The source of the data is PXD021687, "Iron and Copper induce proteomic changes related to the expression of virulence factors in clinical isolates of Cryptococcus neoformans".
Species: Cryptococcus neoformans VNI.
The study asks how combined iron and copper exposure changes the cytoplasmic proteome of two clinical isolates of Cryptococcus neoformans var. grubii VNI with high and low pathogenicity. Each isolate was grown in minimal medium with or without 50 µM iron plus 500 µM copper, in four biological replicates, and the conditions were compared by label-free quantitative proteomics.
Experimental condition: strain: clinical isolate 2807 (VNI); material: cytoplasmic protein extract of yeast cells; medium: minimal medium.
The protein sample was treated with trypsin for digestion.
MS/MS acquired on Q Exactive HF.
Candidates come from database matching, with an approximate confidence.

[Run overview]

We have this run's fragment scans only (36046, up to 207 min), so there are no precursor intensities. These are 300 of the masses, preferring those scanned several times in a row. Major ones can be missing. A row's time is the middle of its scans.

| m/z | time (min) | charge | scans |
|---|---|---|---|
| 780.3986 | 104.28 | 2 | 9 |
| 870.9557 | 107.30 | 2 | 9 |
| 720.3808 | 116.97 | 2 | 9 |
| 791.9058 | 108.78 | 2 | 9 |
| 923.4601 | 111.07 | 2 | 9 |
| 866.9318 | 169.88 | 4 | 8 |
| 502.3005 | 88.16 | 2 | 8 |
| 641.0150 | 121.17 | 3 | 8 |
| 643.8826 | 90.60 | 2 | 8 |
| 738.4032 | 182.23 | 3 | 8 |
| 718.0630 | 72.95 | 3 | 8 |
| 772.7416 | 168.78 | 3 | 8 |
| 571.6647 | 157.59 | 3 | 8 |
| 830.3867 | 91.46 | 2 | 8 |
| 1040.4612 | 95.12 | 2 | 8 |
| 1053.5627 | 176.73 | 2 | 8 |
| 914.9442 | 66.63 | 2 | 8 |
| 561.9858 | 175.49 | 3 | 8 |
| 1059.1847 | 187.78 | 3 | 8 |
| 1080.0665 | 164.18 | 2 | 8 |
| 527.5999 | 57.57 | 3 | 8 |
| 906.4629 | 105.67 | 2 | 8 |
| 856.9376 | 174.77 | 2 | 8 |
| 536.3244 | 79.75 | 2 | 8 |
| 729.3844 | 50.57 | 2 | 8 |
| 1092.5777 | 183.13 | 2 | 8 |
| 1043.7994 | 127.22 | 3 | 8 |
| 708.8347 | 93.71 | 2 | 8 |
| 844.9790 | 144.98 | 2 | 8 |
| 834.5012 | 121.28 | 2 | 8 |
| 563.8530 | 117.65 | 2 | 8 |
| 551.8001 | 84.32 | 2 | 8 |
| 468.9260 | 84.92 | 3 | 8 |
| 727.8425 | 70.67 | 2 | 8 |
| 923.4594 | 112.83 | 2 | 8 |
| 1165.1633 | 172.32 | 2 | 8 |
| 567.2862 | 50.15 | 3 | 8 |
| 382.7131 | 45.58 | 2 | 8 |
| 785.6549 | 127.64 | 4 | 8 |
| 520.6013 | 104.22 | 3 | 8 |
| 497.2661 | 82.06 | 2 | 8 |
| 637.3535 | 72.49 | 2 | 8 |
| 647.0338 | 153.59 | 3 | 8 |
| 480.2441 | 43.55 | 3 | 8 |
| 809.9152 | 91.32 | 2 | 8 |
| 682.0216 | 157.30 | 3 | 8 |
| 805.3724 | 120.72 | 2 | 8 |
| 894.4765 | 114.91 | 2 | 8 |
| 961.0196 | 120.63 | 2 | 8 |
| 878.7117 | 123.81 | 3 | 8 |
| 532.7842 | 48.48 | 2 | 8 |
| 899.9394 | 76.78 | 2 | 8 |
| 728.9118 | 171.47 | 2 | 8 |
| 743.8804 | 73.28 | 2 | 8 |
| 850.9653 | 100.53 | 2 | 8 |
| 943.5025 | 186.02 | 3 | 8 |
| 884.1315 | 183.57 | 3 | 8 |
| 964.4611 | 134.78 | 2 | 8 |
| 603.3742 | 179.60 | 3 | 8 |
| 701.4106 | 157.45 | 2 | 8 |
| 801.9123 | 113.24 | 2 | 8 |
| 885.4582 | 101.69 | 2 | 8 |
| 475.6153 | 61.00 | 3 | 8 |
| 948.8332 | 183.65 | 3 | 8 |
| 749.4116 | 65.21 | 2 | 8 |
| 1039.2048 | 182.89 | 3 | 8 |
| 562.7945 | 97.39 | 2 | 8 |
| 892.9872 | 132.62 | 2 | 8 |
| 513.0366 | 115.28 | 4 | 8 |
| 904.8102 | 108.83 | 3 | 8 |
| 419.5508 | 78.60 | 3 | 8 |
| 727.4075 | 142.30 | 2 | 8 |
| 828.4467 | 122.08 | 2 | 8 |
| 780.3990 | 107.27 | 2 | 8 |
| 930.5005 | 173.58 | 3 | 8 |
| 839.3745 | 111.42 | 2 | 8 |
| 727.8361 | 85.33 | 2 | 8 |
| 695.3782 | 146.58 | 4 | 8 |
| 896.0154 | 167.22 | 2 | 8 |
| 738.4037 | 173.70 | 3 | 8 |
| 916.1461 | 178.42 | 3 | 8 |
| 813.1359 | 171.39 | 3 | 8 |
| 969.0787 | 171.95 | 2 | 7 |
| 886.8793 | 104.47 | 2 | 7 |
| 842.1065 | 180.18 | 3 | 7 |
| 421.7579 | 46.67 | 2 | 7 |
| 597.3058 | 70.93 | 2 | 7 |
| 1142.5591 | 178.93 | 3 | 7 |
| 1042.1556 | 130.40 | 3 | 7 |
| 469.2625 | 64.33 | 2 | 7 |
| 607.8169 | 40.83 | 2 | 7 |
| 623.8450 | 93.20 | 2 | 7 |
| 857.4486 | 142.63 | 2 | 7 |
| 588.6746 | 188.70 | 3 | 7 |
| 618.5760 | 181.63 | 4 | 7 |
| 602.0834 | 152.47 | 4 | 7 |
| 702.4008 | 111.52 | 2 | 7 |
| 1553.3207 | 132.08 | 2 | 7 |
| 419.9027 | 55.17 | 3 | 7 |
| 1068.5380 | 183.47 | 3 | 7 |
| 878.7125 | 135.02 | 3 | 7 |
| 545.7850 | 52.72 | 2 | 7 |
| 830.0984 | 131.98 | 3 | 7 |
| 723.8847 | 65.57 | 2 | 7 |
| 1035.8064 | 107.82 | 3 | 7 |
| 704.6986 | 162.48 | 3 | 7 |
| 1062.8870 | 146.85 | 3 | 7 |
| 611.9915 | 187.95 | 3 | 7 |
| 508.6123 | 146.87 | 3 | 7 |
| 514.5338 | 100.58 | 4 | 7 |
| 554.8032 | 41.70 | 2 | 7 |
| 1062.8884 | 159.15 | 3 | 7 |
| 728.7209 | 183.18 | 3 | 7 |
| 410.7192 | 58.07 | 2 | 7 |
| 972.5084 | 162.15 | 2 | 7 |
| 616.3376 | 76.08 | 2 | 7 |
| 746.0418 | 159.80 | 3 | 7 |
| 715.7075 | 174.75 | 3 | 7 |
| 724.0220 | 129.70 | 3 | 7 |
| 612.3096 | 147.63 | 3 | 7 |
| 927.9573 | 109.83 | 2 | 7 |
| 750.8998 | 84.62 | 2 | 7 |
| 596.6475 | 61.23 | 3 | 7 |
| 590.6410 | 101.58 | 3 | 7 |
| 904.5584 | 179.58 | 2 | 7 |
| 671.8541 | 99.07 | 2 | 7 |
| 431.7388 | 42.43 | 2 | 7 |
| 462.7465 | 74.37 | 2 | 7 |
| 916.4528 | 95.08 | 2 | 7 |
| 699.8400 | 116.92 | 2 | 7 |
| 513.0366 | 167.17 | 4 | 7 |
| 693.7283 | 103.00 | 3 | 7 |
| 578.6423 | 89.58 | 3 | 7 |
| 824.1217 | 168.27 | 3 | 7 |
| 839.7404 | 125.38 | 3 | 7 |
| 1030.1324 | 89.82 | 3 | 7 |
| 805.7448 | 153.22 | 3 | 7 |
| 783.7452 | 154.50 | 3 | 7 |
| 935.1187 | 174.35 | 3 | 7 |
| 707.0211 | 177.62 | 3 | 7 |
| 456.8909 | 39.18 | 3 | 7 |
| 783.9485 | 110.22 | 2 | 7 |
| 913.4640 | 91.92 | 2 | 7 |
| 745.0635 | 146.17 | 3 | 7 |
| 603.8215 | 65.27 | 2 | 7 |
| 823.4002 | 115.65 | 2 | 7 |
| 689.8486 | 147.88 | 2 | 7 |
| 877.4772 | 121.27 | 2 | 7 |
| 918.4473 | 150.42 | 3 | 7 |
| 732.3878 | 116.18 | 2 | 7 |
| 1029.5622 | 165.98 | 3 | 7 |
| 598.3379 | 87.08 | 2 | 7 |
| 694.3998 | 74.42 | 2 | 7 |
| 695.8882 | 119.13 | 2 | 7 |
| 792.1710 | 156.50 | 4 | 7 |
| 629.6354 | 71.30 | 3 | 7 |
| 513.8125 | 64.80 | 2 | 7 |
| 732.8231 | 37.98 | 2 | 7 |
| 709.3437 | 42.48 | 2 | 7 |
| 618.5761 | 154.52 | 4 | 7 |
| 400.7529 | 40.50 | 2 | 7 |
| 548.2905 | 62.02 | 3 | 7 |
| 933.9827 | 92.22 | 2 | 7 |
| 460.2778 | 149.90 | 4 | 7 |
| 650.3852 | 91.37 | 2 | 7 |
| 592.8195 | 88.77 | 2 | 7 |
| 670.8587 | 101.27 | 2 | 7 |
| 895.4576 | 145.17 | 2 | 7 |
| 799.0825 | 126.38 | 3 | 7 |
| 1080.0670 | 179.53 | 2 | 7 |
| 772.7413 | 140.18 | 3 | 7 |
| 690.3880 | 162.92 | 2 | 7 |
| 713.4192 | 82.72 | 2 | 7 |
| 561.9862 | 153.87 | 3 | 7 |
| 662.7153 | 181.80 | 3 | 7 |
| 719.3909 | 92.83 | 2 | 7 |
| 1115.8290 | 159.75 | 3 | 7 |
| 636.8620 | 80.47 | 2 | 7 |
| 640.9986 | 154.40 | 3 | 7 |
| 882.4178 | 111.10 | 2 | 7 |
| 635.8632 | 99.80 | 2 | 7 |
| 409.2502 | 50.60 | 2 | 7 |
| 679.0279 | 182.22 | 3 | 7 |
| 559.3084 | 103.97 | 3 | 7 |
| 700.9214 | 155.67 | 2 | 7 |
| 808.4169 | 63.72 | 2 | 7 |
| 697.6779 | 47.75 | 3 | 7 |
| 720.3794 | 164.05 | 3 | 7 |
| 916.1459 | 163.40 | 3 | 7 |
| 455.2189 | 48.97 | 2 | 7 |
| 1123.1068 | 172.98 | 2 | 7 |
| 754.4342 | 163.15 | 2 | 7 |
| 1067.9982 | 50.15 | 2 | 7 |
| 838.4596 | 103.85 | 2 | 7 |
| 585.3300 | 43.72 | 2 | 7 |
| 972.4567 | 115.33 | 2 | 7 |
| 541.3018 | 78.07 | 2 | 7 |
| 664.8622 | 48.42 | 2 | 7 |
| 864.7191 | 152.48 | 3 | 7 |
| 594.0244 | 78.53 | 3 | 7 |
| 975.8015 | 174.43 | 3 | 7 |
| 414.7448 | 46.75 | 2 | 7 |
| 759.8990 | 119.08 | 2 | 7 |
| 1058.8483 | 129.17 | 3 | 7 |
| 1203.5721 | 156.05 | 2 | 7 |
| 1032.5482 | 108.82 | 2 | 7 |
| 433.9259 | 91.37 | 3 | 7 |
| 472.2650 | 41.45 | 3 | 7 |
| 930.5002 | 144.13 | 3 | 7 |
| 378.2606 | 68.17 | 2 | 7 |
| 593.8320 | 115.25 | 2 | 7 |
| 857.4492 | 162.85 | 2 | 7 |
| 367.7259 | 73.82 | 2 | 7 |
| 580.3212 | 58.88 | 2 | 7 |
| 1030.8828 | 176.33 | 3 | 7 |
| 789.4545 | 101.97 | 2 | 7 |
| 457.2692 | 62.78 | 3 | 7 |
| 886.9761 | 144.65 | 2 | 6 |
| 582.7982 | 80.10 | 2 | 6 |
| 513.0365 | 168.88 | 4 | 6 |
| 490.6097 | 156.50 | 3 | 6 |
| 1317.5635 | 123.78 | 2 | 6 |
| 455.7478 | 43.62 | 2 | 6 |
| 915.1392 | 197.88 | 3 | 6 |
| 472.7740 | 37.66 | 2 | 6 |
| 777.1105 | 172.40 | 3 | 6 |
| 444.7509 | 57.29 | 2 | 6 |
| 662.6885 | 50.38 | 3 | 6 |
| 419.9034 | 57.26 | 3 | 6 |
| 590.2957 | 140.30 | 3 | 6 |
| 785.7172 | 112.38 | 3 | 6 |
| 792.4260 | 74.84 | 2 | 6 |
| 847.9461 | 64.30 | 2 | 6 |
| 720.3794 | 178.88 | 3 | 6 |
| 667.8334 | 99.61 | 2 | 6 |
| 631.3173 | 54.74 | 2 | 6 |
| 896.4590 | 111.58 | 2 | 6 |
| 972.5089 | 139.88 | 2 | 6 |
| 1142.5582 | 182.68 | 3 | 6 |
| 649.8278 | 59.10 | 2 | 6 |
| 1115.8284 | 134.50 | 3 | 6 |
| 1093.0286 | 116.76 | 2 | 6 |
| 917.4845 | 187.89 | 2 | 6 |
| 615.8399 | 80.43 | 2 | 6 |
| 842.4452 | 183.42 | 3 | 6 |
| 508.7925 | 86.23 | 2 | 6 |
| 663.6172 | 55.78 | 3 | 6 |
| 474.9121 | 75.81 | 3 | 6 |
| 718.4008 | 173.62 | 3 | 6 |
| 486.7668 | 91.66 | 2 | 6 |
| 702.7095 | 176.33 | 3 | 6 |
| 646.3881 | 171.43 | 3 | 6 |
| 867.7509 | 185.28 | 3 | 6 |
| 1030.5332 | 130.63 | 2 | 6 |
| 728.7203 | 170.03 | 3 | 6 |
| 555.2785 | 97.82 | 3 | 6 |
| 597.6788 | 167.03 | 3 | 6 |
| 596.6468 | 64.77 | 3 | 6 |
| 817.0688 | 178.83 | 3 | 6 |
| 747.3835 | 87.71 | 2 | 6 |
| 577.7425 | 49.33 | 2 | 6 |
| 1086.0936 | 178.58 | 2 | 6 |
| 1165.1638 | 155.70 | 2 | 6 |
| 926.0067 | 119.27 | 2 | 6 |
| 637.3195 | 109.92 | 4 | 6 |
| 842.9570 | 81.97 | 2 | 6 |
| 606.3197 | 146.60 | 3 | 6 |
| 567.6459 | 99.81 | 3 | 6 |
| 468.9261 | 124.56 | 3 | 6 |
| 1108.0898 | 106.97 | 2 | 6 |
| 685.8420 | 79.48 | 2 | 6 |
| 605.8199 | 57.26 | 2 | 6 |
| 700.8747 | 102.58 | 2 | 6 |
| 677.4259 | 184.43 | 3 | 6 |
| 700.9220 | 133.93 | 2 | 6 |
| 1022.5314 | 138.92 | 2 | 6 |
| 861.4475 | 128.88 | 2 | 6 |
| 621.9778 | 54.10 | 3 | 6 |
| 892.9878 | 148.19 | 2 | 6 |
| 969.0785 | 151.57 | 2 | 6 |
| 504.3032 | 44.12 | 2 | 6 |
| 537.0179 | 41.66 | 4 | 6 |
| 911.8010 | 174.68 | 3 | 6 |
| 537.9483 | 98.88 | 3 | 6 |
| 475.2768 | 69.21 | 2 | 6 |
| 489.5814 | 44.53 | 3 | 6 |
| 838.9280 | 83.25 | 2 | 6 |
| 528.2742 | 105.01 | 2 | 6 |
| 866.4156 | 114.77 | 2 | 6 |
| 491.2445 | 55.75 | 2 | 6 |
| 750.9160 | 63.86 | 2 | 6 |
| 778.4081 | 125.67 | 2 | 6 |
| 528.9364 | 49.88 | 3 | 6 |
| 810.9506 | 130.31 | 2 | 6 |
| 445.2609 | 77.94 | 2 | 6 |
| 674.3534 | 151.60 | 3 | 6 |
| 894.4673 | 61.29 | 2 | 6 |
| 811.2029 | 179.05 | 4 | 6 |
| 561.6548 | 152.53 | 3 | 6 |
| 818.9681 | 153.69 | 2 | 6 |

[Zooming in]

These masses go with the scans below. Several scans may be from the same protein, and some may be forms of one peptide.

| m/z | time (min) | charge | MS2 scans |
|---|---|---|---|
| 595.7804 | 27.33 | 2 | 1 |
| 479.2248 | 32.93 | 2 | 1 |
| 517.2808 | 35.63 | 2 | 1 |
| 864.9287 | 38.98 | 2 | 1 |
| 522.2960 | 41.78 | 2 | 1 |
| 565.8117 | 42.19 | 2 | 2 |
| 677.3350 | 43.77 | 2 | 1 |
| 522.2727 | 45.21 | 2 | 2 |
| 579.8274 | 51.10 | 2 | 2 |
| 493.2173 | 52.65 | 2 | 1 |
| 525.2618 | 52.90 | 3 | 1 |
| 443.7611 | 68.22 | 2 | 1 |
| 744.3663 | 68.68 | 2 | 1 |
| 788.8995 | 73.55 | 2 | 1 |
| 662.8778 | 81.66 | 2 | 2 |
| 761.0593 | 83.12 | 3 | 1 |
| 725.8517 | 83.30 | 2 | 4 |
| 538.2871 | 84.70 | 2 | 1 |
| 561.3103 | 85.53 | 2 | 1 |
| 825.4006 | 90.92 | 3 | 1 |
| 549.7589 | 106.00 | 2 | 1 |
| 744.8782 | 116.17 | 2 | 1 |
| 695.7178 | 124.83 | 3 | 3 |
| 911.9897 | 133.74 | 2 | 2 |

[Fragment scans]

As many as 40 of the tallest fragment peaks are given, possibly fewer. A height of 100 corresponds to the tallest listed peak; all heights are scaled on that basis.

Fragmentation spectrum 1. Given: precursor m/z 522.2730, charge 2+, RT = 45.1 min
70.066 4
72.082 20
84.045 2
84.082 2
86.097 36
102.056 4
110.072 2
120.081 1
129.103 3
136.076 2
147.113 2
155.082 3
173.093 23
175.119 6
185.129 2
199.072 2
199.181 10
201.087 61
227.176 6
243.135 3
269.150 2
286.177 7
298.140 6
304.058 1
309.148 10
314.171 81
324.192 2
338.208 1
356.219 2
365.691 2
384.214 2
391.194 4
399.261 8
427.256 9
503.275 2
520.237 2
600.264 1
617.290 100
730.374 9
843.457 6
Best candidate: AELLPESER
Confidence in the match: 99%
Peak annotations: 175.119 [y1], 391.194 [y3], 520.237 [y4], 617.290 [y5], 309.148 [y5++], 730.374 [y6], 365.691 [y6++], 843.457 [y7], 201.087 [b2], 314.171 [b3], 427.256 [b4], 600.264 [y5-NH3], 173.093 [a2], 286.177 [a3], 399.261 [a4], 199.181 [int. LL-CO], 227.176 [int. LL], 243.135 [int. EL], 338.208 [int. ELL-H2O], 356.219 [int. ELL], 70.066 [imm(P)], 84.045 [imm(E-H2O)], 86.097 [imm(L/I)], 102.056 [imm(E)]

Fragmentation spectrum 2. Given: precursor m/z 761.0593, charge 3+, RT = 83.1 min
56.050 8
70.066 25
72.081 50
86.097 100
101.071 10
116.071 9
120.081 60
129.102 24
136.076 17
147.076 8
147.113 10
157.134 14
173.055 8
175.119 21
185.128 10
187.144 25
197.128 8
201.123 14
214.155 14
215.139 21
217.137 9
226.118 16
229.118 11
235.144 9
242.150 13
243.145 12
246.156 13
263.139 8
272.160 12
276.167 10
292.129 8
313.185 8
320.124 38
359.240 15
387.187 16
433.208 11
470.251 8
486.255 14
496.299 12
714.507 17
Best candidate: GDFINKPLNLDDGSADLHLAR
Confidence in the match: 90%
Peak annotations: 175.119 [y1], 246.156 [y2], 359.240 [y3], 496.299 [y4], 470.251 [y9++], 173.055 [b2], 320.124 [b3], 433.208 [b4], 292.129 [a3], 157.134 [int. LA-CO], 185.128 [int. LA], 201.123 [int. LD-CO], 229.118 [int. LD], 243.145 [int. NK], 387.187 [int. SADL], 70.066 [imm(P)], 86.097 [imm(L/I)], 120.081 [imm(F)]

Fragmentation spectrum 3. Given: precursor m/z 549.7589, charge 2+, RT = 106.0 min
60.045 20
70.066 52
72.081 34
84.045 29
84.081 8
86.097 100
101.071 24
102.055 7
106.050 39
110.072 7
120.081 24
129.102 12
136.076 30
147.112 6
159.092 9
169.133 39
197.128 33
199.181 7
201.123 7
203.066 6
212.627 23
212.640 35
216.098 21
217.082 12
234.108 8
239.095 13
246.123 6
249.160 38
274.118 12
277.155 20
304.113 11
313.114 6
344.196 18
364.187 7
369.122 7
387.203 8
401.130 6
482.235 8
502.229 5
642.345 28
Best candidate: YLSWLDSQS
Confidence in the match: 98%
Peak annotations: 106.050 [y1], 234.108 [y2], 277.155 [b2], 364.187 [b3], 216.098 [y2-H2O], 217.082 [y2-NH3], 304.113 [y3-NH3], 249.160 [a2], 387.203 [int. LSW], 502.229 [int. SWLD], 60.045 [imm(S)], 84.045 [imm(Q-NH3)], 86.097 [imm(L/I)], 101.071 [imm(Q)], 136.076 [imm(Y)], 159.092 [imm(W)]

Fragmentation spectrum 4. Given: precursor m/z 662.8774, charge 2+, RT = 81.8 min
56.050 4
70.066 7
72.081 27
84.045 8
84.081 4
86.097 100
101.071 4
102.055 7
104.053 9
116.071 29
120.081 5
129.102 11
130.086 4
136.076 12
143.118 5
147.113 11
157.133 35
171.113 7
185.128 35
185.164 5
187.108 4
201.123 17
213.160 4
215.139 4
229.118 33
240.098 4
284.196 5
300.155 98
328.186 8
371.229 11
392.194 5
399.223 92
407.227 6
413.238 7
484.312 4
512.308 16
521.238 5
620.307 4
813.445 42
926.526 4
Best candidate: DLAVIPAEQQLK
Confidence in the match: 90%
Peak annotations: 147.113 [y1], 813.445 [y7], 407.227 [y7++], 926.526 [y8], 229.118 [b2], 300.155 [b3], 399.223 [b4], 512.308 [b5], 129.102 [y1-H2O], 130.086 [y1-NH3], 371.229 [y3-NH3], 201.123 [a2], 484.312 [a5], 143.118 [int. AV-CO], 157.133 [int. LA-CO], 171.113 [int. AV], 185.128 [int. LA], 185.164 [int. VI-CO], 213.160 [int. VI], 284.196 [int. LAV], 70.066 [imm(P)], 72.081 [imm(V)], 84.045 [imm(E-H2O)], 84.081 [imm(K-NH3)], 86.097 [imm(L/I)], 101.071 [imm(Q)], 102.055 [imm(E)]

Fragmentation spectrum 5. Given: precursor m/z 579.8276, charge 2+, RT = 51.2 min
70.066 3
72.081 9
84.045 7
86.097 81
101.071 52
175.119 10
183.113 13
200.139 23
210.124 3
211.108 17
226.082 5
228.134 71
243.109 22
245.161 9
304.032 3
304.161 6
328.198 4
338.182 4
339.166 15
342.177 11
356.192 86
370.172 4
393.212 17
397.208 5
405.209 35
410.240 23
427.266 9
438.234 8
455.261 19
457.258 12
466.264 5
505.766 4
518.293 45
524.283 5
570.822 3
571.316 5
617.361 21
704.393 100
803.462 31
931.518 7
Best candidate: LNQVSVITER
Confidence in the match: 99%
Peak annotations: 175.119 [y1], 304.161 [y2], 405.209 [y3], 518.293 [y4], 617.361 [y5], 704.393 [y6], 803.462 [y7], 931.518 [y8], 466.264 [y8++], 228.134 [b2], 356.192 [b3], 455.261 [b4], 457.258 [y8-H2O++], 210.124 [b2-H2O], 211.108 [b2-NH3], 338.182 [b3-H2O], 339.166 [b3-NH3], 438.234 [b4-NH3], 524.283 [b5-H2O], 200.139 [a2], 328.198 [a3], 427.266 [a4], 570.822 [precursor-H2O++], 571.316 [precursor-NH3++], 243.109 [int. NQ], 342.177 [int. NQV], 72.081 [imm(V)], 84.045 [imm(E-H2O)], 86.097 [imm(L/I)], 101.071 [imm(Q)]

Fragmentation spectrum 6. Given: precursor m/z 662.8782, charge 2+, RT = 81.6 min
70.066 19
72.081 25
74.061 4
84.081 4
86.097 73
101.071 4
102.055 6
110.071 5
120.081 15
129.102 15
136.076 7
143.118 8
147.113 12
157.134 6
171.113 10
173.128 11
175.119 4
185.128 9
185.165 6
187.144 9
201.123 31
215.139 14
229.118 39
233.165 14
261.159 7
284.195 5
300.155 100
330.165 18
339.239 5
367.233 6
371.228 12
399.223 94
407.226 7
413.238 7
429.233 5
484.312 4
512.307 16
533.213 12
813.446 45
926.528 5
The same precursor as scan 4 and at about the same time. Recurring here: that scan's b2, b3, b4, b5, y1, y7, y7++ and y8.
Best candidate: DLAVIPAEQQLK
Confidence in the match: 90%
Peak annotations: 147.113 [y1], 813.446 [y7], 407.226 [y7++], 926.528 [y8], 229.118 [b2], 300.155 [b3], 399.223 [b4], 512.307 [b5], 129.102 [y1-H2O], 371.228 [y3-NH3], 201.123 [a2], 484.312 [a5], 143.118 [int. AV-CO], 157.134 [int. LA-CO], 171.113 [int. AV], 185.128 [int. LA], 284.195 [int. LAV], 70.066 [imm(P)], 72.081 [imm(V)], 84.081 [imm(K-NH3)], 86.097 [imm(L/I)], 101.071 [imm(Q)], 102.055 [imm(E)]

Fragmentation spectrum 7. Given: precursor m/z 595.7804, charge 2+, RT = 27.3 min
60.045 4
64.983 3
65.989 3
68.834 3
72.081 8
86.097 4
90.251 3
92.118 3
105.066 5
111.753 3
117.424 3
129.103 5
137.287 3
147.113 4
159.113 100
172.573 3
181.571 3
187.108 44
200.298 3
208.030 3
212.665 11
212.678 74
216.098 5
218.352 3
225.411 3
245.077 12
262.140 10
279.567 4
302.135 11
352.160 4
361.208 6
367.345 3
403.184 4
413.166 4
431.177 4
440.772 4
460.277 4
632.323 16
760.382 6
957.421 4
Best candidate: SVDEQGDVVDK
Confidence in the match: 99%
Peak annotations: 147.113 [y1], 262.140 [y2], 361.208 [y3], 460.277 [y4], 632.323 [y6], 760.382 [y7], 187.108 [b2], 302.135 [b3], 431.177 [b4], 129.103 [y1-H2O], 413.166 [b4-H2O], 60.045 [a1], 159.113 [a2], 403.184 [a4], 245.077 [int. DE], 72.081 [imm(V)]

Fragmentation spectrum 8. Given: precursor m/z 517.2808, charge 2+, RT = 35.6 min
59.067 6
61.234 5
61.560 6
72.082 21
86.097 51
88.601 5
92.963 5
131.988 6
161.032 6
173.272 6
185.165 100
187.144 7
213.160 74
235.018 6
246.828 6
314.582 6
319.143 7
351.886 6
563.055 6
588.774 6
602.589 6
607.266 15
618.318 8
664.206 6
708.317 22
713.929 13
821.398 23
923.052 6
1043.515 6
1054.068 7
Best candidate: VILTSDETR
Confidence in the match: 90%
Peak annotations: 607.266 [y5], 708.317 [y6], 821.398 [y7], 213.160 [b2], 185.165 [a2], 72.082 [imm(V)], 86.097 [imm(L/I)]

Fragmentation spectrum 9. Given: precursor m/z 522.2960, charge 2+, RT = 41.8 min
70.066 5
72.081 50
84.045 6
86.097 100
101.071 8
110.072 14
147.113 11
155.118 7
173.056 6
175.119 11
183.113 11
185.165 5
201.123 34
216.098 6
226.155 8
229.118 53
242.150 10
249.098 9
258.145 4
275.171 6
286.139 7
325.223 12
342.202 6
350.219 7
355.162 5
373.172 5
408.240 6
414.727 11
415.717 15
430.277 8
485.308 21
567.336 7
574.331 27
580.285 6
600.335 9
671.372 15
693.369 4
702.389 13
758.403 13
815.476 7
Best candidate: VEIQGQTLR
Confidence in the match: 98%
Peak annotations: 175.119 [y1], 574.331 [y5], 702.389 [y6], 815.476 [y7], 408.240 [y7++], 229.118 [b2], 342.202 [b3], 201.123 [a2], 242.150 [int. IQ], 72.081 [imm(V)], 84.045 [imm(E-H2O)], 86.097 [imm(L/I)], 101.071 [imm(Q)]
Looks chimeric with: GDLSADPIQK, 2+, precursor 522.27. Ions: 147.113 [y1], 173.056 [b2], 275.171 [y2], 286.139 [b3], 373.172 [b4], 485.308 [y4], 600.335 [y5], 671.372 [y6], 758.403 [y7]

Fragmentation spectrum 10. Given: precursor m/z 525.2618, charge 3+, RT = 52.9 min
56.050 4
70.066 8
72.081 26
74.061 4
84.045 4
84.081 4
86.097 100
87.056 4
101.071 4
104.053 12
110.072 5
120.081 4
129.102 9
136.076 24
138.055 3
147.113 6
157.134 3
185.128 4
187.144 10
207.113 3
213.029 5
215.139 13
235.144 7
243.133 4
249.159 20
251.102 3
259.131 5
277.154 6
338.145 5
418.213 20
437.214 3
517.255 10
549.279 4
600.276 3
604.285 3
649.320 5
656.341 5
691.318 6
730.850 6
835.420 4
Best candidate: IYEAHVGISSPNMR
Confidence in the match: 90%
Peak annotations: 517.255 [y4], 259.131 [y4++], 604.285 [y5], 691.318 [y6], 549.279 [y10++], 649.320 [y12++], 730.850 [y13++], 277.154 [b2], 249.159 [a2], 338.145 [int. EAH], 437.214 [int. EAHV], 70.066 [imm(P)], 72.081 [imm(V)], 84.045 [imm(E-H2O)], 86.097 [imm(L/I)], 87.056 [imm(N)], 104.053 [imm(M)], 110.072 [imm(H)], 136.076 [imm(Y)]

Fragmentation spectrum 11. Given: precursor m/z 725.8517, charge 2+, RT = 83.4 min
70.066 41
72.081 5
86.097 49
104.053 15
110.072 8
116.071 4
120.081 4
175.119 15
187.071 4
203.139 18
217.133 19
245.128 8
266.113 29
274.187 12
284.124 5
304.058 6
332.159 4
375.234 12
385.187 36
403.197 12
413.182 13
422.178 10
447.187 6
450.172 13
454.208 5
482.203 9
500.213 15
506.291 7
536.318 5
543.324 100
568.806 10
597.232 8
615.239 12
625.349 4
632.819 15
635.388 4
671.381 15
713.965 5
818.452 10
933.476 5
Best candidate: EGPFSDFQPATVR
Confidence in the match: 99%
Peak annotations: 175.119 [y1], 274.187 [y2], 375.234 [y3], 543.324 [y5], 671.381 [y6], 818.452 [y7], 933.476 [y8], 632.819 [y11++], 187.071 [b2], 284.124 [b3], 266.113 [b3-H2O], 413.182 [b4-H2O], 500.213 [b5-H2O], 615.239 [b6-H2O], 217.133 [int. PF-CO], 245.128 [int. PF], 332.159 [int. PFS], 447.187 [int. PFSD], 70.066 [imm(P)], 72.081 [imm(V)], 120.081 [imm(F)]

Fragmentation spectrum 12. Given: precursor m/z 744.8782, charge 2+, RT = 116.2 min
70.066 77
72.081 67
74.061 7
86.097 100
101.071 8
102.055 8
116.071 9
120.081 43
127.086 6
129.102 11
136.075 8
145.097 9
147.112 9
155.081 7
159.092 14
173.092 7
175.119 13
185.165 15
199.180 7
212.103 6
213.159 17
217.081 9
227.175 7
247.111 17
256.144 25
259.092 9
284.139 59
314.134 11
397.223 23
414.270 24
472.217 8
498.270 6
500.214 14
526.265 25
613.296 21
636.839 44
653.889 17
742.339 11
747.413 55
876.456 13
Best candidate: TDPWLEPFSGALR
Confidence in the match: 99%
Peak annotations: 175.119 [y1], 747.413 [y7], 876.456 [y8], 636.839 [y11++], 217.081 [b2], 314.134 [b3], 500.214 [b4], 613.296 [b5], 742.339 [b6], 74.061 [a1], 472.217 [a4], 256.144 [int. PW-CO], 284.139 [int. PW], 397.223 [int. PWL], 526.265 [int. PWLE], 70.066 [imm(P)], 86.097 [imm(L/I)], 102.055 [imm(E)], 120.081 [imm(F)], 159.092 [imm(W)]

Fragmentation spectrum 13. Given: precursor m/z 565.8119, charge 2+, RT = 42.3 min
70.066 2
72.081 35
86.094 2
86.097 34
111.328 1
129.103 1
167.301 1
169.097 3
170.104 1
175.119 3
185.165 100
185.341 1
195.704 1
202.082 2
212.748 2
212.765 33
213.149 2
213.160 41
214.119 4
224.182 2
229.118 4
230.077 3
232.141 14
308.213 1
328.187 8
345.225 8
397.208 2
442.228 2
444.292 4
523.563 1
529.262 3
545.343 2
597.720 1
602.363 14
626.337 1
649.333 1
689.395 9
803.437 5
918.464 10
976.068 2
Best candidate: VIDNSGTVIGR
Confidence in the match: 99%
Peak annotations: 175.119 [y1], 232.141 [y2], 345.225 [y3], 444.292 [y4], 545.343 [y5], 602.363 [y6], 689.395 [y7], 803.437 [y8], 918.464 [y9], 213.160 [b2], 328.187 [b3], 442.228 [b4], 529.262 [b5], 185.165 [a2], 202.082 [int. NS], 229.118 [int. ID], 230.077 [int. DN], 72.081 [imm(V)], 86.097 [imm(L/I)]

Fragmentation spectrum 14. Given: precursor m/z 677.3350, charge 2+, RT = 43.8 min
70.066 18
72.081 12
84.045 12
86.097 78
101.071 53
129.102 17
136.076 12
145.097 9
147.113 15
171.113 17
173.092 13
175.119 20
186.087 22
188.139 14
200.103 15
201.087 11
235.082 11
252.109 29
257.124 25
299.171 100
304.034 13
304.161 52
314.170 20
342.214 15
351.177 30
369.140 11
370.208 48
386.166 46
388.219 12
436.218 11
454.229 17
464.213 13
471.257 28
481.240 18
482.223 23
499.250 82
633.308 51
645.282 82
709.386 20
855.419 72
Best candidate: IGQAEPIPEDER
Confidence in the match: 99%
Peak annotations: 175.119 [y1], 304.161 [y2], 645.282 [y5], 855.419 [y7], 171.113 [b2], 299.171 [b3], 370.208 [b4], 499.250 [b5], 709.386 [b7], 481.240 [b5-H2O], 482.223 [b5-NH3], 342.214 [a4], 471.257 [a5], 173.092 [int. AE-CO], 186.087 [int. GQ], 200.103 [int. QA], 201.087 [int. AE], 257.124 [int. GQA], 386.166 [int. GQAE], 70.066 [imm(P)], 84.045 [imm(E-H2O)], 86.097 [imm(L/I)], 101.071 [imm(Q)]

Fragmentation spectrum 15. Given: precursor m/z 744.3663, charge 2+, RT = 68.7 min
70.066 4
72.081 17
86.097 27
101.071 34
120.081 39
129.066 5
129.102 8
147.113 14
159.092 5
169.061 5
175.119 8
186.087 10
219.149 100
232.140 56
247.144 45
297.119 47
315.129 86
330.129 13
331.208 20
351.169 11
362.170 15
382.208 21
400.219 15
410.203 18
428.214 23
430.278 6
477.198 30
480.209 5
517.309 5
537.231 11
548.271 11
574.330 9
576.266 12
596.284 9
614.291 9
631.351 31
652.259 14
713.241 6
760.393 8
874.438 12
Best candidate: EGQIWNEGGSVVGR
Confidence in the match: 99%
Peak annotations: 175.119 [y1], 232.140 [y2], 331.208 [y3], 430.278 [y4], 517.309 [y5], 574.330 [y6], 631.351 [y7], 760.393 [y8], 874.438 [y9], 315.129 [b3], 428.214 [b4], 614.291 [b5], 169.061 [b2-H2O], 297.119 [b3-H2O], 410.203 [b4-H2O], 596.284 [b5-H2O], 400.219 [a4], 186.087 [int. GQ], 72.081 [imm(V)], 86.097 [imm(L/I)], 101.071 [imm(Q)], 159.092 [imm(W)]

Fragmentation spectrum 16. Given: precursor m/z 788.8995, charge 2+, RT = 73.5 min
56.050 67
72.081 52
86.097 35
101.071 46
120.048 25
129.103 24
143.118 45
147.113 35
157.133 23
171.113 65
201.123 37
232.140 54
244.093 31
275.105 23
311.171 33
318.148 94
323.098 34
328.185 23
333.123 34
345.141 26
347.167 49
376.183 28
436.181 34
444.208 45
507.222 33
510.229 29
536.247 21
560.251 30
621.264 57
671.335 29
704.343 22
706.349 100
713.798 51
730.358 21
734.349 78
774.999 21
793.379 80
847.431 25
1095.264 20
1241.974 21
Best candidate: VTQDLNISPVYDGR
Confidence in the match: 99%
Peak annotations: 232.140 [y2], 347.167 [y3], 510.229 [y4], 706.349 [y6], 793.379 [y7], 201.123 [b2], 444.208 [b4], 671.335 [b6], 730.358 [y13-H2O++], 311.171 [b3-H2O], 345.141 [int. TQD], 72.081 [imm(V)], 86.097 [imm(L/I)], 101.071 [imm(Q)]

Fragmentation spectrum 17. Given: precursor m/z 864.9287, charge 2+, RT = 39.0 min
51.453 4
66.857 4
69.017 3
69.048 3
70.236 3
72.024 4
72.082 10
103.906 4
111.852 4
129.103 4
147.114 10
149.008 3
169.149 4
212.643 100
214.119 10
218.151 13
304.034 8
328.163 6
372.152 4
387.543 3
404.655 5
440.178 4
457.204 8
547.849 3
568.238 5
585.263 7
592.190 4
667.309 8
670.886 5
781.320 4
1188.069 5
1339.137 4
Best candidate: VNNEGAVIDNNGNTVAK
Confidence in the match: 90%
Peak annotations: 147.114 [y1], 218.151 [y2], 214.119 [b2], 328.163 [b3], 457.204 [b4], 585.263 [b6], 129.103 [y1-H2O], 440.178 [b4-NH3], 568.238 [b6-NH3], 667.309 [b7-NH3], 372.152 [int. NEGA], 72.082 [imm(V)]

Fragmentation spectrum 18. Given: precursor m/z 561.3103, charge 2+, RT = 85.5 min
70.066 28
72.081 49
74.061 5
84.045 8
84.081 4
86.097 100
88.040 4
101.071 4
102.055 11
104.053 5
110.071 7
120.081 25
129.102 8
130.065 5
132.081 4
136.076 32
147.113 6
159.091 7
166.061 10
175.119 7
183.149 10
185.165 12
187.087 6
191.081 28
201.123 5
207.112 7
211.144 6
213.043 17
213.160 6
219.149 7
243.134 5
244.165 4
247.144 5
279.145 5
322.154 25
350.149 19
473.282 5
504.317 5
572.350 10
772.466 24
Best candidate: YWSIVQAVR
Confidence in the match: 99%
Peak annotations: 175.119 [y1], 473.282 [y4], 572.350 [y5], 772.466 [y7], 350.149 [b2], 322.154 [a2], 185.165 [int. IV-CO], 201.123 [int. SI], 213.160 [int. IV], 72.081 [imm(V)], 84.045 [imm(Q-NH3)], 86.097 [imm(L/I)], 101.071 [imm(Q)], 136.076 [imm(Y)], 159.091 [imm(W)]

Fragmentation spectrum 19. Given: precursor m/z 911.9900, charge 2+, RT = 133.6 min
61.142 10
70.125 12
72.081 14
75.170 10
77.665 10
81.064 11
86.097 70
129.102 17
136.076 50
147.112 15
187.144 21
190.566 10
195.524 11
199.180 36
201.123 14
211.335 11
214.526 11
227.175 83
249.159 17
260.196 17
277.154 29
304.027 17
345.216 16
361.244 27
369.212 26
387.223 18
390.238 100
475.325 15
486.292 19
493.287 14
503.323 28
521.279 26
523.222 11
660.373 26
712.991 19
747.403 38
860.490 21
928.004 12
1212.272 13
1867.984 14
Best candidate: LLYLMDDVISPAMTIK
Confidence in the match: 99%
Peak annotations: 147.112 [y1], 260.196 [y2], 361.244 [y3], 660.373 [y6], 747.403 [y7], 860.490 [y8], 227.175 [b2], 390.238 [b3], 503.323 [b4], 129.102 [y1-H2O], 199.180 [a2], 475.325 [a4], 201.123 [int. IS], 249.159 [int. LY-CO], 277.154 [int. LY], 369.212 [int. ISPA], 521.279 [int. LYLM], 523.222 [int. YLMD], 72.081 [imm(V)], 86.097 [imm(L/I)], 136.076 [imm(Y)]

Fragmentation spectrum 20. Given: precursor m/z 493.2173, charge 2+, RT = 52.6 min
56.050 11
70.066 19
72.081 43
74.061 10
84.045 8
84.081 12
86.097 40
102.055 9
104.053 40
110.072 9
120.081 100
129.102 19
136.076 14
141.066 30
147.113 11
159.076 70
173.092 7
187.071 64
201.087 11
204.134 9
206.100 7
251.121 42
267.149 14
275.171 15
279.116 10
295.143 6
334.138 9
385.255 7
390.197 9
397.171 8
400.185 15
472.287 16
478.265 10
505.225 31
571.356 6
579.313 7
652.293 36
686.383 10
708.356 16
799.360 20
Best candidate: GEFFDDAGK
Confidence in the match: 99%
Peak annotations: 147.113 [y1], 204.134 [y2], 275.171 [y3], 390.197 [y4], 505.225 [y5], 652.293 [y6], 799.360 [y7], 400.185 [y7++], 187.071 [b2], 334.138 [b3], 129.102 [y1-H2O], 159.076 [a2], 267.149 [int. FF-CO], 295.143 [int. FF], 84.045 [imm(E-H2O)], 84.081 [imm(K-NH3)], 102.055 [imm(E)], 120.081 [imm(F)]

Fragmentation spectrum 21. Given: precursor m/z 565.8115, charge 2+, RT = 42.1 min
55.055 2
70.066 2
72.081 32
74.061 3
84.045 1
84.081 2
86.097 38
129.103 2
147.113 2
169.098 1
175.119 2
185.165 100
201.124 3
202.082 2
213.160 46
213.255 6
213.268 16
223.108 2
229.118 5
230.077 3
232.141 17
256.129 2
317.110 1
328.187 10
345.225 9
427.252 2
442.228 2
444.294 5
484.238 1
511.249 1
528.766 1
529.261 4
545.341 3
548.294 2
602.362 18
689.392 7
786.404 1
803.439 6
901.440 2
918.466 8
Same precursor as scan 13 and at about the same time. The peaks in common include that scan's y2, y3, y4, y5, y6, y7, y8 and y9.
Best candidate: VIDNSGTVIGR
Confidence in the match: 99%
Peak annotations: 175.119 [y1], 232.141 [y2], 345.225 [y3], 444.294 [y4], 545.341 [y5], 602.362 [y6], 689.392 [y7], 803.439 [y8], 918.466 [y9], 213.160 [b2], 328.187 [b3], 442.228 [b4], 529.261 [b5], 786.404 [b8], 901.440 [y9-NH3], 511.249 [b5-H2O], 185.165 [a2], 201.124 [int. TV], 202.082 [int. NS], 229.118 [int. ID], 230.077 [int. DN], 317.110 [int. DNS], 72.081 [imm(V)], 74.061 [imm(T)], 86.097 [imm(L/I)]

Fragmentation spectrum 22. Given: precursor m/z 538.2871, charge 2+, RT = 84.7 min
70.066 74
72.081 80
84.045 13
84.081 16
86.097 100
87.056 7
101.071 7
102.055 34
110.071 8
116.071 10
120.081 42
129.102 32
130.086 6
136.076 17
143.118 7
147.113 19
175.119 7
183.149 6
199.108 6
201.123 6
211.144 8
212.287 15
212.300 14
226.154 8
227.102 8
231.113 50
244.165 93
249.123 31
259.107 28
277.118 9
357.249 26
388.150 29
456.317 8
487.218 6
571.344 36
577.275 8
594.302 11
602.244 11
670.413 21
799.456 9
Best candidate: EFEVDVLPK
Confidence in the match: 99%
Peak annotations: 147.113 [y1], 244.165 [y2], 357.249 [y3], 456.317 [y4], 571.344 [y5], 670.413 [y6], 799.456 [y7], 277.118 [b2], 129.102 [y1-H2O], 130.086 [y1-NH3], 226.154 [y2-H2O], 259.107 [b2-H2O], 388.150 [b3-H2O], 487.218 [b4-H2O], 602.244 [b5-H2O], 102.055 [a1], 249.123 [a2], 183.149 [int. LP-CO], 211.144 [int. LP], 70.066 [imm(P)], 72.081 [imm(V)], 84.045 [imm(E-H2O)], 84.081 [imm(K-NH3)], 86.097 [imm(L/I)], 120.081 [imm(F)]

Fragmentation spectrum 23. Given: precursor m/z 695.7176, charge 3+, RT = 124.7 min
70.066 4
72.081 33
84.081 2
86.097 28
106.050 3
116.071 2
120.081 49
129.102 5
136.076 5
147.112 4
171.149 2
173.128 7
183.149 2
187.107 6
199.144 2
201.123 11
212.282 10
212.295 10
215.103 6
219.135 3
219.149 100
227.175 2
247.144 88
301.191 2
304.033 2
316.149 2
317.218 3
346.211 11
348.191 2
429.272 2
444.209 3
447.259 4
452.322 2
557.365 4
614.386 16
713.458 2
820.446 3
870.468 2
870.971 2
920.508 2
Best candidate: FVVTGADVIHDFAVPSLGLK
Confidence in the match: 90%
Peak annotations: 147.112 [y1], 317.218 [y3], 614.386 [y6], 713.458 [y7], 870.468 [y17++], 247.144 [b2], 346.211 [b3], 447.259 [b4], 129.102 [y1-H2O], 219.149 [a2], 171.149 [int. VV-CO], 173.128 [int. VT-CO], 187.107 [int. DV-CO], 199.144 [int. VV], 201.123 [int. VT], 215.103 [int. DV], 70.066 [imm(P)], 72.081 [imm(V)], 84.081 [imm(K-NH3)], 86.097 [imm(L/I)], 120.081 [imm(F)], 870.971 [y17++ isotope]

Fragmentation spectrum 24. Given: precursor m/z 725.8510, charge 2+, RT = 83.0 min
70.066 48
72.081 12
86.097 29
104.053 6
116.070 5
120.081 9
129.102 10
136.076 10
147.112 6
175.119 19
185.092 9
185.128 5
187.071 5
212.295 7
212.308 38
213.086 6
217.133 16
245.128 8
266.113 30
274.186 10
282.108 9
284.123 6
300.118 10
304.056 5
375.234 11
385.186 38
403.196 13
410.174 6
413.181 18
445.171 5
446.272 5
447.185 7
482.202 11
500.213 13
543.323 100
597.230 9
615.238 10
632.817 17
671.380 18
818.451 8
Same precursor as scan 11 and at about the same time. The peaks in common include that scan's b3, y1, y2, y3, y5, y6, y7 and y11++.
Best candidate: EGPFSDFQPATVR
Confidence in the match: 99%
Peak annotations: 175.119 [y1], 274.186 [y2], 375.234 [y3], 446.272 [y4], 543.323 [y5], 671.380 [y6], 818.451 [y7], 632.817 [y11++], 187.071 [b2], 284.123 [b3], 266.113 [b3-H2O], 413.181 [b4-H2O], 500.213 [b5-H2O], 615.238 [b6-H2O], 217.133 [int. PF-CO], 245.128 [int. PF], 447.185 [int. PFSD], 70.066 [imm(P)], 72.081 [imm(V)], 120.081 [imm(F)]

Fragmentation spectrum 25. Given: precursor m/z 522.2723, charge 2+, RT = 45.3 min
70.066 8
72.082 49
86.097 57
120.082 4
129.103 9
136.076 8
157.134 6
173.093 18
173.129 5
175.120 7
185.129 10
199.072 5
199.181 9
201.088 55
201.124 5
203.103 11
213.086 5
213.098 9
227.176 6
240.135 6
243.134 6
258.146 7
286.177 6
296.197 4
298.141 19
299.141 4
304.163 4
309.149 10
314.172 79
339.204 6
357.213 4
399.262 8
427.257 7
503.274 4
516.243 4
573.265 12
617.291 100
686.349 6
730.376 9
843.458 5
Same precursor as scan 1 and at about the same time. The peaks in common include that scan's b2, b3, b4, y1, y5, y5++, y6 and y7.
Best candidate: AELLPESER
Confidence in the match: 98%
Peak annotations: 175.120 [y1], 304.163 [y2], 617.291 [y5], 309.149 [y5++], 730.376 [y6], 843.458 [y7], 201.088 [b2], 314.172 [b3], 427.257 [b4], 173.093 [a2], 286.177 [a3], 399.262 [a4], 199.181 [int. LL-CO], 227.176 [int. LL], 243.134 [int. EL], 70.066 [imm(P)], 86.097 [imm(L/I)]

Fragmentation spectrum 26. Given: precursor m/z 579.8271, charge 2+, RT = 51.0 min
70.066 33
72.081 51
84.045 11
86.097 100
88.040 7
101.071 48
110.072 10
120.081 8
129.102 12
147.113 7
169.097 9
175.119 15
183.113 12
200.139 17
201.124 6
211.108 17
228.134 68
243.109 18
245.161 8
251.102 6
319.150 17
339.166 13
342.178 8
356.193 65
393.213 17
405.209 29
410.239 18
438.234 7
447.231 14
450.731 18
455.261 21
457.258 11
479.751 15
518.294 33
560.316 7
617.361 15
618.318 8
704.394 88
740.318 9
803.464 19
Same precursor as scan 5 and at about the same time. Recurring here: scan 5's b3, b4, y1, y3, y4, y5, y6 and y7.
Best candidate: LNQVSVITER
Confidence in the match: 99%
Peak annotations: 175.119 [y1], 405.209 [y3], 518.294 [y4], 617.361 [y5], 704.394 [y6], 803.464 [y7], 228.134 [b2], 356.193 [b3], 455.261 [b4], 457.258 [y8-H2O++], 211.108 [b2-NH3], 339.166 [b3-NH3], 438.234 [b4-NH3], 200.139 [a2], 243.109 [int. NQ], 342.178 [int. NQV], 72.081 [imm(V)], 84.045 [imm(E-H2O)], 86.097 [imm(L/I)], 101.071 [imm(Q)]

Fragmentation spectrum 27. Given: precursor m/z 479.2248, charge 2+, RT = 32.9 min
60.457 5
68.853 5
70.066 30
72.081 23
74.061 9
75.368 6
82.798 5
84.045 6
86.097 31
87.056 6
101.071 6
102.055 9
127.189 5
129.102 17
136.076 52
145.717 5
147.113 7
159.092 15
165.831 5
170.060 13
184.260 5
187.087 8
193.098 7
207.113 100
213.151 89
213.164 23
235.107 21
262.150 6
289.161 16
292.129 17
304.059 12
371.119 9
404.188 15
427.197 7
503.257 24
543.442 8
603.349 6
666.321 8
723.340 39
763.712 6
Best candidate: AYGYVDGGR
Confidence in the match: 99%
Peak annotations: 289.161 [y3], 404.188 [y4], 503.257 [y5], 666.321 [y6], 723.340 [y7], 235.107 [b2], 292.129 [b3], 207.113 [a2], 72.081 [imm(V)], 136.076 [imm(Y)]

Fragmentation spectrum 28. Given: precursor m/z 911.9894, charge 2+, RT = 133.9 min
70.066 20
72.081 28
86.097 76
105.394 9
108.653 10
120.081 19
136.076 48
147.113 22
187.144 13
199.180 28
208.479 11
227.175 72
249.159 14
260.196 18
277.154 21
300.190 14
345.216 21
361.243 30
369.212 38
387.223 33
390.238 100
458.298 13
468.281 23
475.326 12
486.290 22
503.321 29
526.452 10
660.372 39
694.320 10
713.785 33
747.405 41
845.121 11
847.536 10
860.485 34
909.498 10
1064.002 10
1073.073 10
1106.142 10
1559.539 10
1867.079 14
Same precursor as scan 19 and at about the same time. The peaks in common include scan 19's b3, b4, y1, y2, y3, y6, y7 and y8.
Best candidate: LLYLMDDVISPAMTIK
Confidence in the match: 99%
Peak annotations: 147.113 [y1], 260.196 [y2], 361.243 [y3], 660.372 [y6], 747.405 [y7], 860.485 [y8], 227.175 [b2], 390.238 [b3], 503.321 [b4], 199.180 [a2], 475.326 [a4], 249.159 [int. LY-CO], 277.154 [int. LY], 300.190 [int. VIS], 369.212 [int. ISPA], 70.066 [imm(P)], 72.081 [imm(V)], 86.097 [imm(L/I)], 136.076 [imm(Y)]

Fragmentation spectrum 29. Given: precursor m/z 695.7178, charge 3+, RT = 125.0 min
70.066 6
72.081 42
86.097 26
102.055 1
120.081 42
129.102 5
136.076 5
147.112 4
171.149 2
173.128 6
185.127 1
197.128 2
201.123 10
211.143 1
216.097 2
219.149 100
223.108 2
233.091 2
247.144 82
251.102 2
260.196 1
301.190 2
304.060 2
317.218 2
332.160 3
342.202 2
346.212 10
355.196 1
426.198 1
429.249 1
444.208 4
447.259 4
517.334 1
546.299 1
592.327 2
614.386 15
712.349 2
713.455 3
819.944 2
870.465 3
Same precursor as scan 23 and at about the same time. The peaks in common include scan 23's b2, b3, b4, y1, y3, y6, y7 and y17++.
Best candidate: FVVTGADVIHDFAVPSLGLK
Confidence in the match: 99%
Peak annotations: 147.112 [y1], 260.196 [y2], 317.218 [y3], 517.334 [y5], 614.386 [y6], 713.455 [y7], 592.327 [y11++], 819.944 [y16++], 870.465 [y17++], 247.144 [b2], 346.212 [b3], 447.259 [b4], 129.102 [y1-H2O], 429.249 [b4-H2O], 219.149 [a2], 173.128 [int. VT-CO], 197.128 [int. VP], 201.123 [int. VT], 355.196 [int. AVPS], 70.066 [imm(P)], 72.081 [imm(V)], 86.097 [imm(L/I)], 120.081 [imm(F)]

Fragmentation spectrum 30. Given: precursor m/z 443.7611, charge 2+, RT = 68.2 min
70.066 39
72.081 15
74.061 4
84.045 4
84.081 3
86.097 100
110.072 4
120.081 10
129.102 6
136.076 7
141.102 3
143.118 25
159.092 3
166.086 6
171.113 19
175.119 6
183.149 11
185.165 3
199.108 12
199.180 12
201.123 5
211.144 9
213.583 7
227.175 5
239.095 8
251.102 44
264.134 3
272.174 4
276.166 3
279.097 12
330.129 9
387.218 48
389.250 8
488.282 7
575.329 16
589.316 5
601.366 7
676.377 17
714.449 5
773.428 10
Best candidate: IPTWITR
Confidence in the match: 99%
Peak annotations: 175.119 [y1], 276.166 [y2], 389.250 [y3], 575.329 [y4], 676.377 [y5], 773.428 [y6], 387.218 [y6++], 211.144 [b2], 183.149 [a2], 171.113 [int. PT-CO], 199.108 [int. PT], 70.066 [imm(P)], 74.061 [imm(T)], 86.097 [imm(L/I)], 159.092 [imm(W)]

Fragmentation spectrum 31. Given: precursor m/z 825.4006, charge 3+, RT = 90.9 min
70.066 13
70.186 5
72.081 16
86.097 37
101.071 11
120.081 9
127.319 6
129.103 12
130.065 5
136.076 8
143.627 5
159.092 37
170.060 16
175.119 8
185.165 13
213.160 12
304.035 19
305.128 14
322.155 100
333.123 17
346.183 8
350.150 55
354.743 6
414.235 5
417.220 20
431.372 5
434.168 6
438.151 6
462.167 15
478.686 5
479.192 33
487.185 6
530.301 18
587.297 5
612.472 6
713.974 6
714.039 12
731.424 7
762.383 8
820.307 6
Best candidate: WYEPEEQEPEKADLSLLAGNR
Confidence in the match: 90%
Peak annotations: 175.119 [y1], 346.183 [y3], 417.220 [y4], 530.301 [y5], 350.150 [b2], 479.192 [b3], 322.155 [a2], 70.066 [imm(P)], 86.097 [imm(L/I)], 101.071 [imm(Q)], 136.076 [imm(Y)], 159.092 [imm(W)]

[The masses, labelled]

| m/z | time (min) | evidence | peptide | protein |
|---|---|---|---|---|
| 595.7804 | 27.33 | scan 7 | SVDEQGDVVDK | DUF6987 domain-containing protein (J9VK61) |
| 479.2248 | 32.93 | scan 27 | AYGYVDGGR | Cytoplasmic protein (J9W473) |
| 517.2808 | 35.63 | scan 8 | VILTSDETR | GLC3 |
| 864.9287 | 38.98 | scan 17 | VNNEGAVIDNNGNTVAK | DUF6987 domain-containing protein (J9VK61) |
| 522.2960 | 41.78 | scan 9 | VEIQGQTLR | Cytoplasmic protein (J9W473) |
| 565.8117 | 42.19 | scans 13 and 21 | VIDNSGTVIGR | DUF6987 domain-containing protein (J9VK61) |
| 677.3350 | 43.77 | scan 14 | IGQAEPIPEDER | DUF6987 domain-containing protein (J9VK61) |
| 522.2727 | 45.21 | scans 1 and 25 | AELLPESER | DUF6987 domain-containing protein (J9VK61) |
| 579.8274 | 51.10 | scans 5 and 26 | LNQVSVITER | COII |
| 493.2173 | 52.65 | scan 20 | GEFFDDAGK | DUF6987 domain-containing protein (J9VK61) |
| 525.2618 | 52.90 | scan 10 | IYEAHVGISSPNMR | GLC3 |
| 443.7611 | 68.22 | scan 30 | IPTWITR | GLC3 |
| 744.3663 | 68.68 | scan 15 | EGQIWNEGGSVVGR | DUF6987 domain-containing protein (J9VK61) |
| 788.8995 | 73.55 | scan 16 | VTQDLNISPVYDGR | GLC3 |
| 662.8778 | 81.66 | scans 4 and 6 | DLAVIPAEQQLK | Cytoplasmic protein (J9W473) |
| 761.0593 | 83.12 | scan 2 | GDFINKPLNLDDGSADLHLAR | Cytoplasmic protein (J9W473) |
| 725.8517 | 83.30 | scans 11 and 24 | EGPFSDFQPATVR | DUF6987 domain-containing protein (J9VK61) |
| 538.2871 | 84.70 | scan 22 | EFEVDVLPK | GLC3 |
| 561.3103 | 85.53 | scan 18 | YWSIVQAVR | Cytoplasmic protein (J9W473) |
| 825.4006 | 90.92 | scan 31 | WYEPEEQEPEKADLSLLAGNR | DUF6987 domain-containing protein (J9VK61) |
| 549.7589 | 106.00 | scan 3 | YLSWLDSQS | COII |
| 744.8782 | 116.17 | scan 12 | TDPWLEPFSGALR | GLC3 |
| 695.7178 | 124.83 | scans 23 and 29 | FVVTGADVIHDFAVPSLGLK | COII |
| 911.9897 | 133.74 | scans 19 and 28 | LLYLMDDVISPAMTIK | COII |

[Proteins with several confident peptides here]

- Scans 1, 7, 11, 13, 14, 15, 17, 20, 21, 24, 25 and 31: 9 peptides of DUF6987 domain-containing protein (CNAG_00848, J9VK61). These scans cover residues 420-428, 430-441, 506-526, 560-582, 587-599, 604-614, 627-637 and 665-681 of its 972 residues.
- Scans 2, 4, 6, 9, 18 and 27: 5 peptides of Cytoplasmic protein (CNAG_05607, J9W473). These scans cover residues 69-89, 280-291, 478-486, 532-540 and 797-805 of its 851 residues.
- Scans 3, 5, 19, 23, 26, 28 and 29: 4 peptides of Cytochrome c oxidase subunit 2 (COII, Q85SZ4). These scans cover residues 102-117, 176-195, 203-212 and 243-251 of its 251 residues.
- Scans 8, 10, 12, 16, 22 and 30: 6 peptides of 1,4-alpha-glucan-branching enzyme (GLC3, J9VGQ7). These scans cover residues 15-27, 138-158, 184-197, 203-211 and 633-641 of its 682 residues.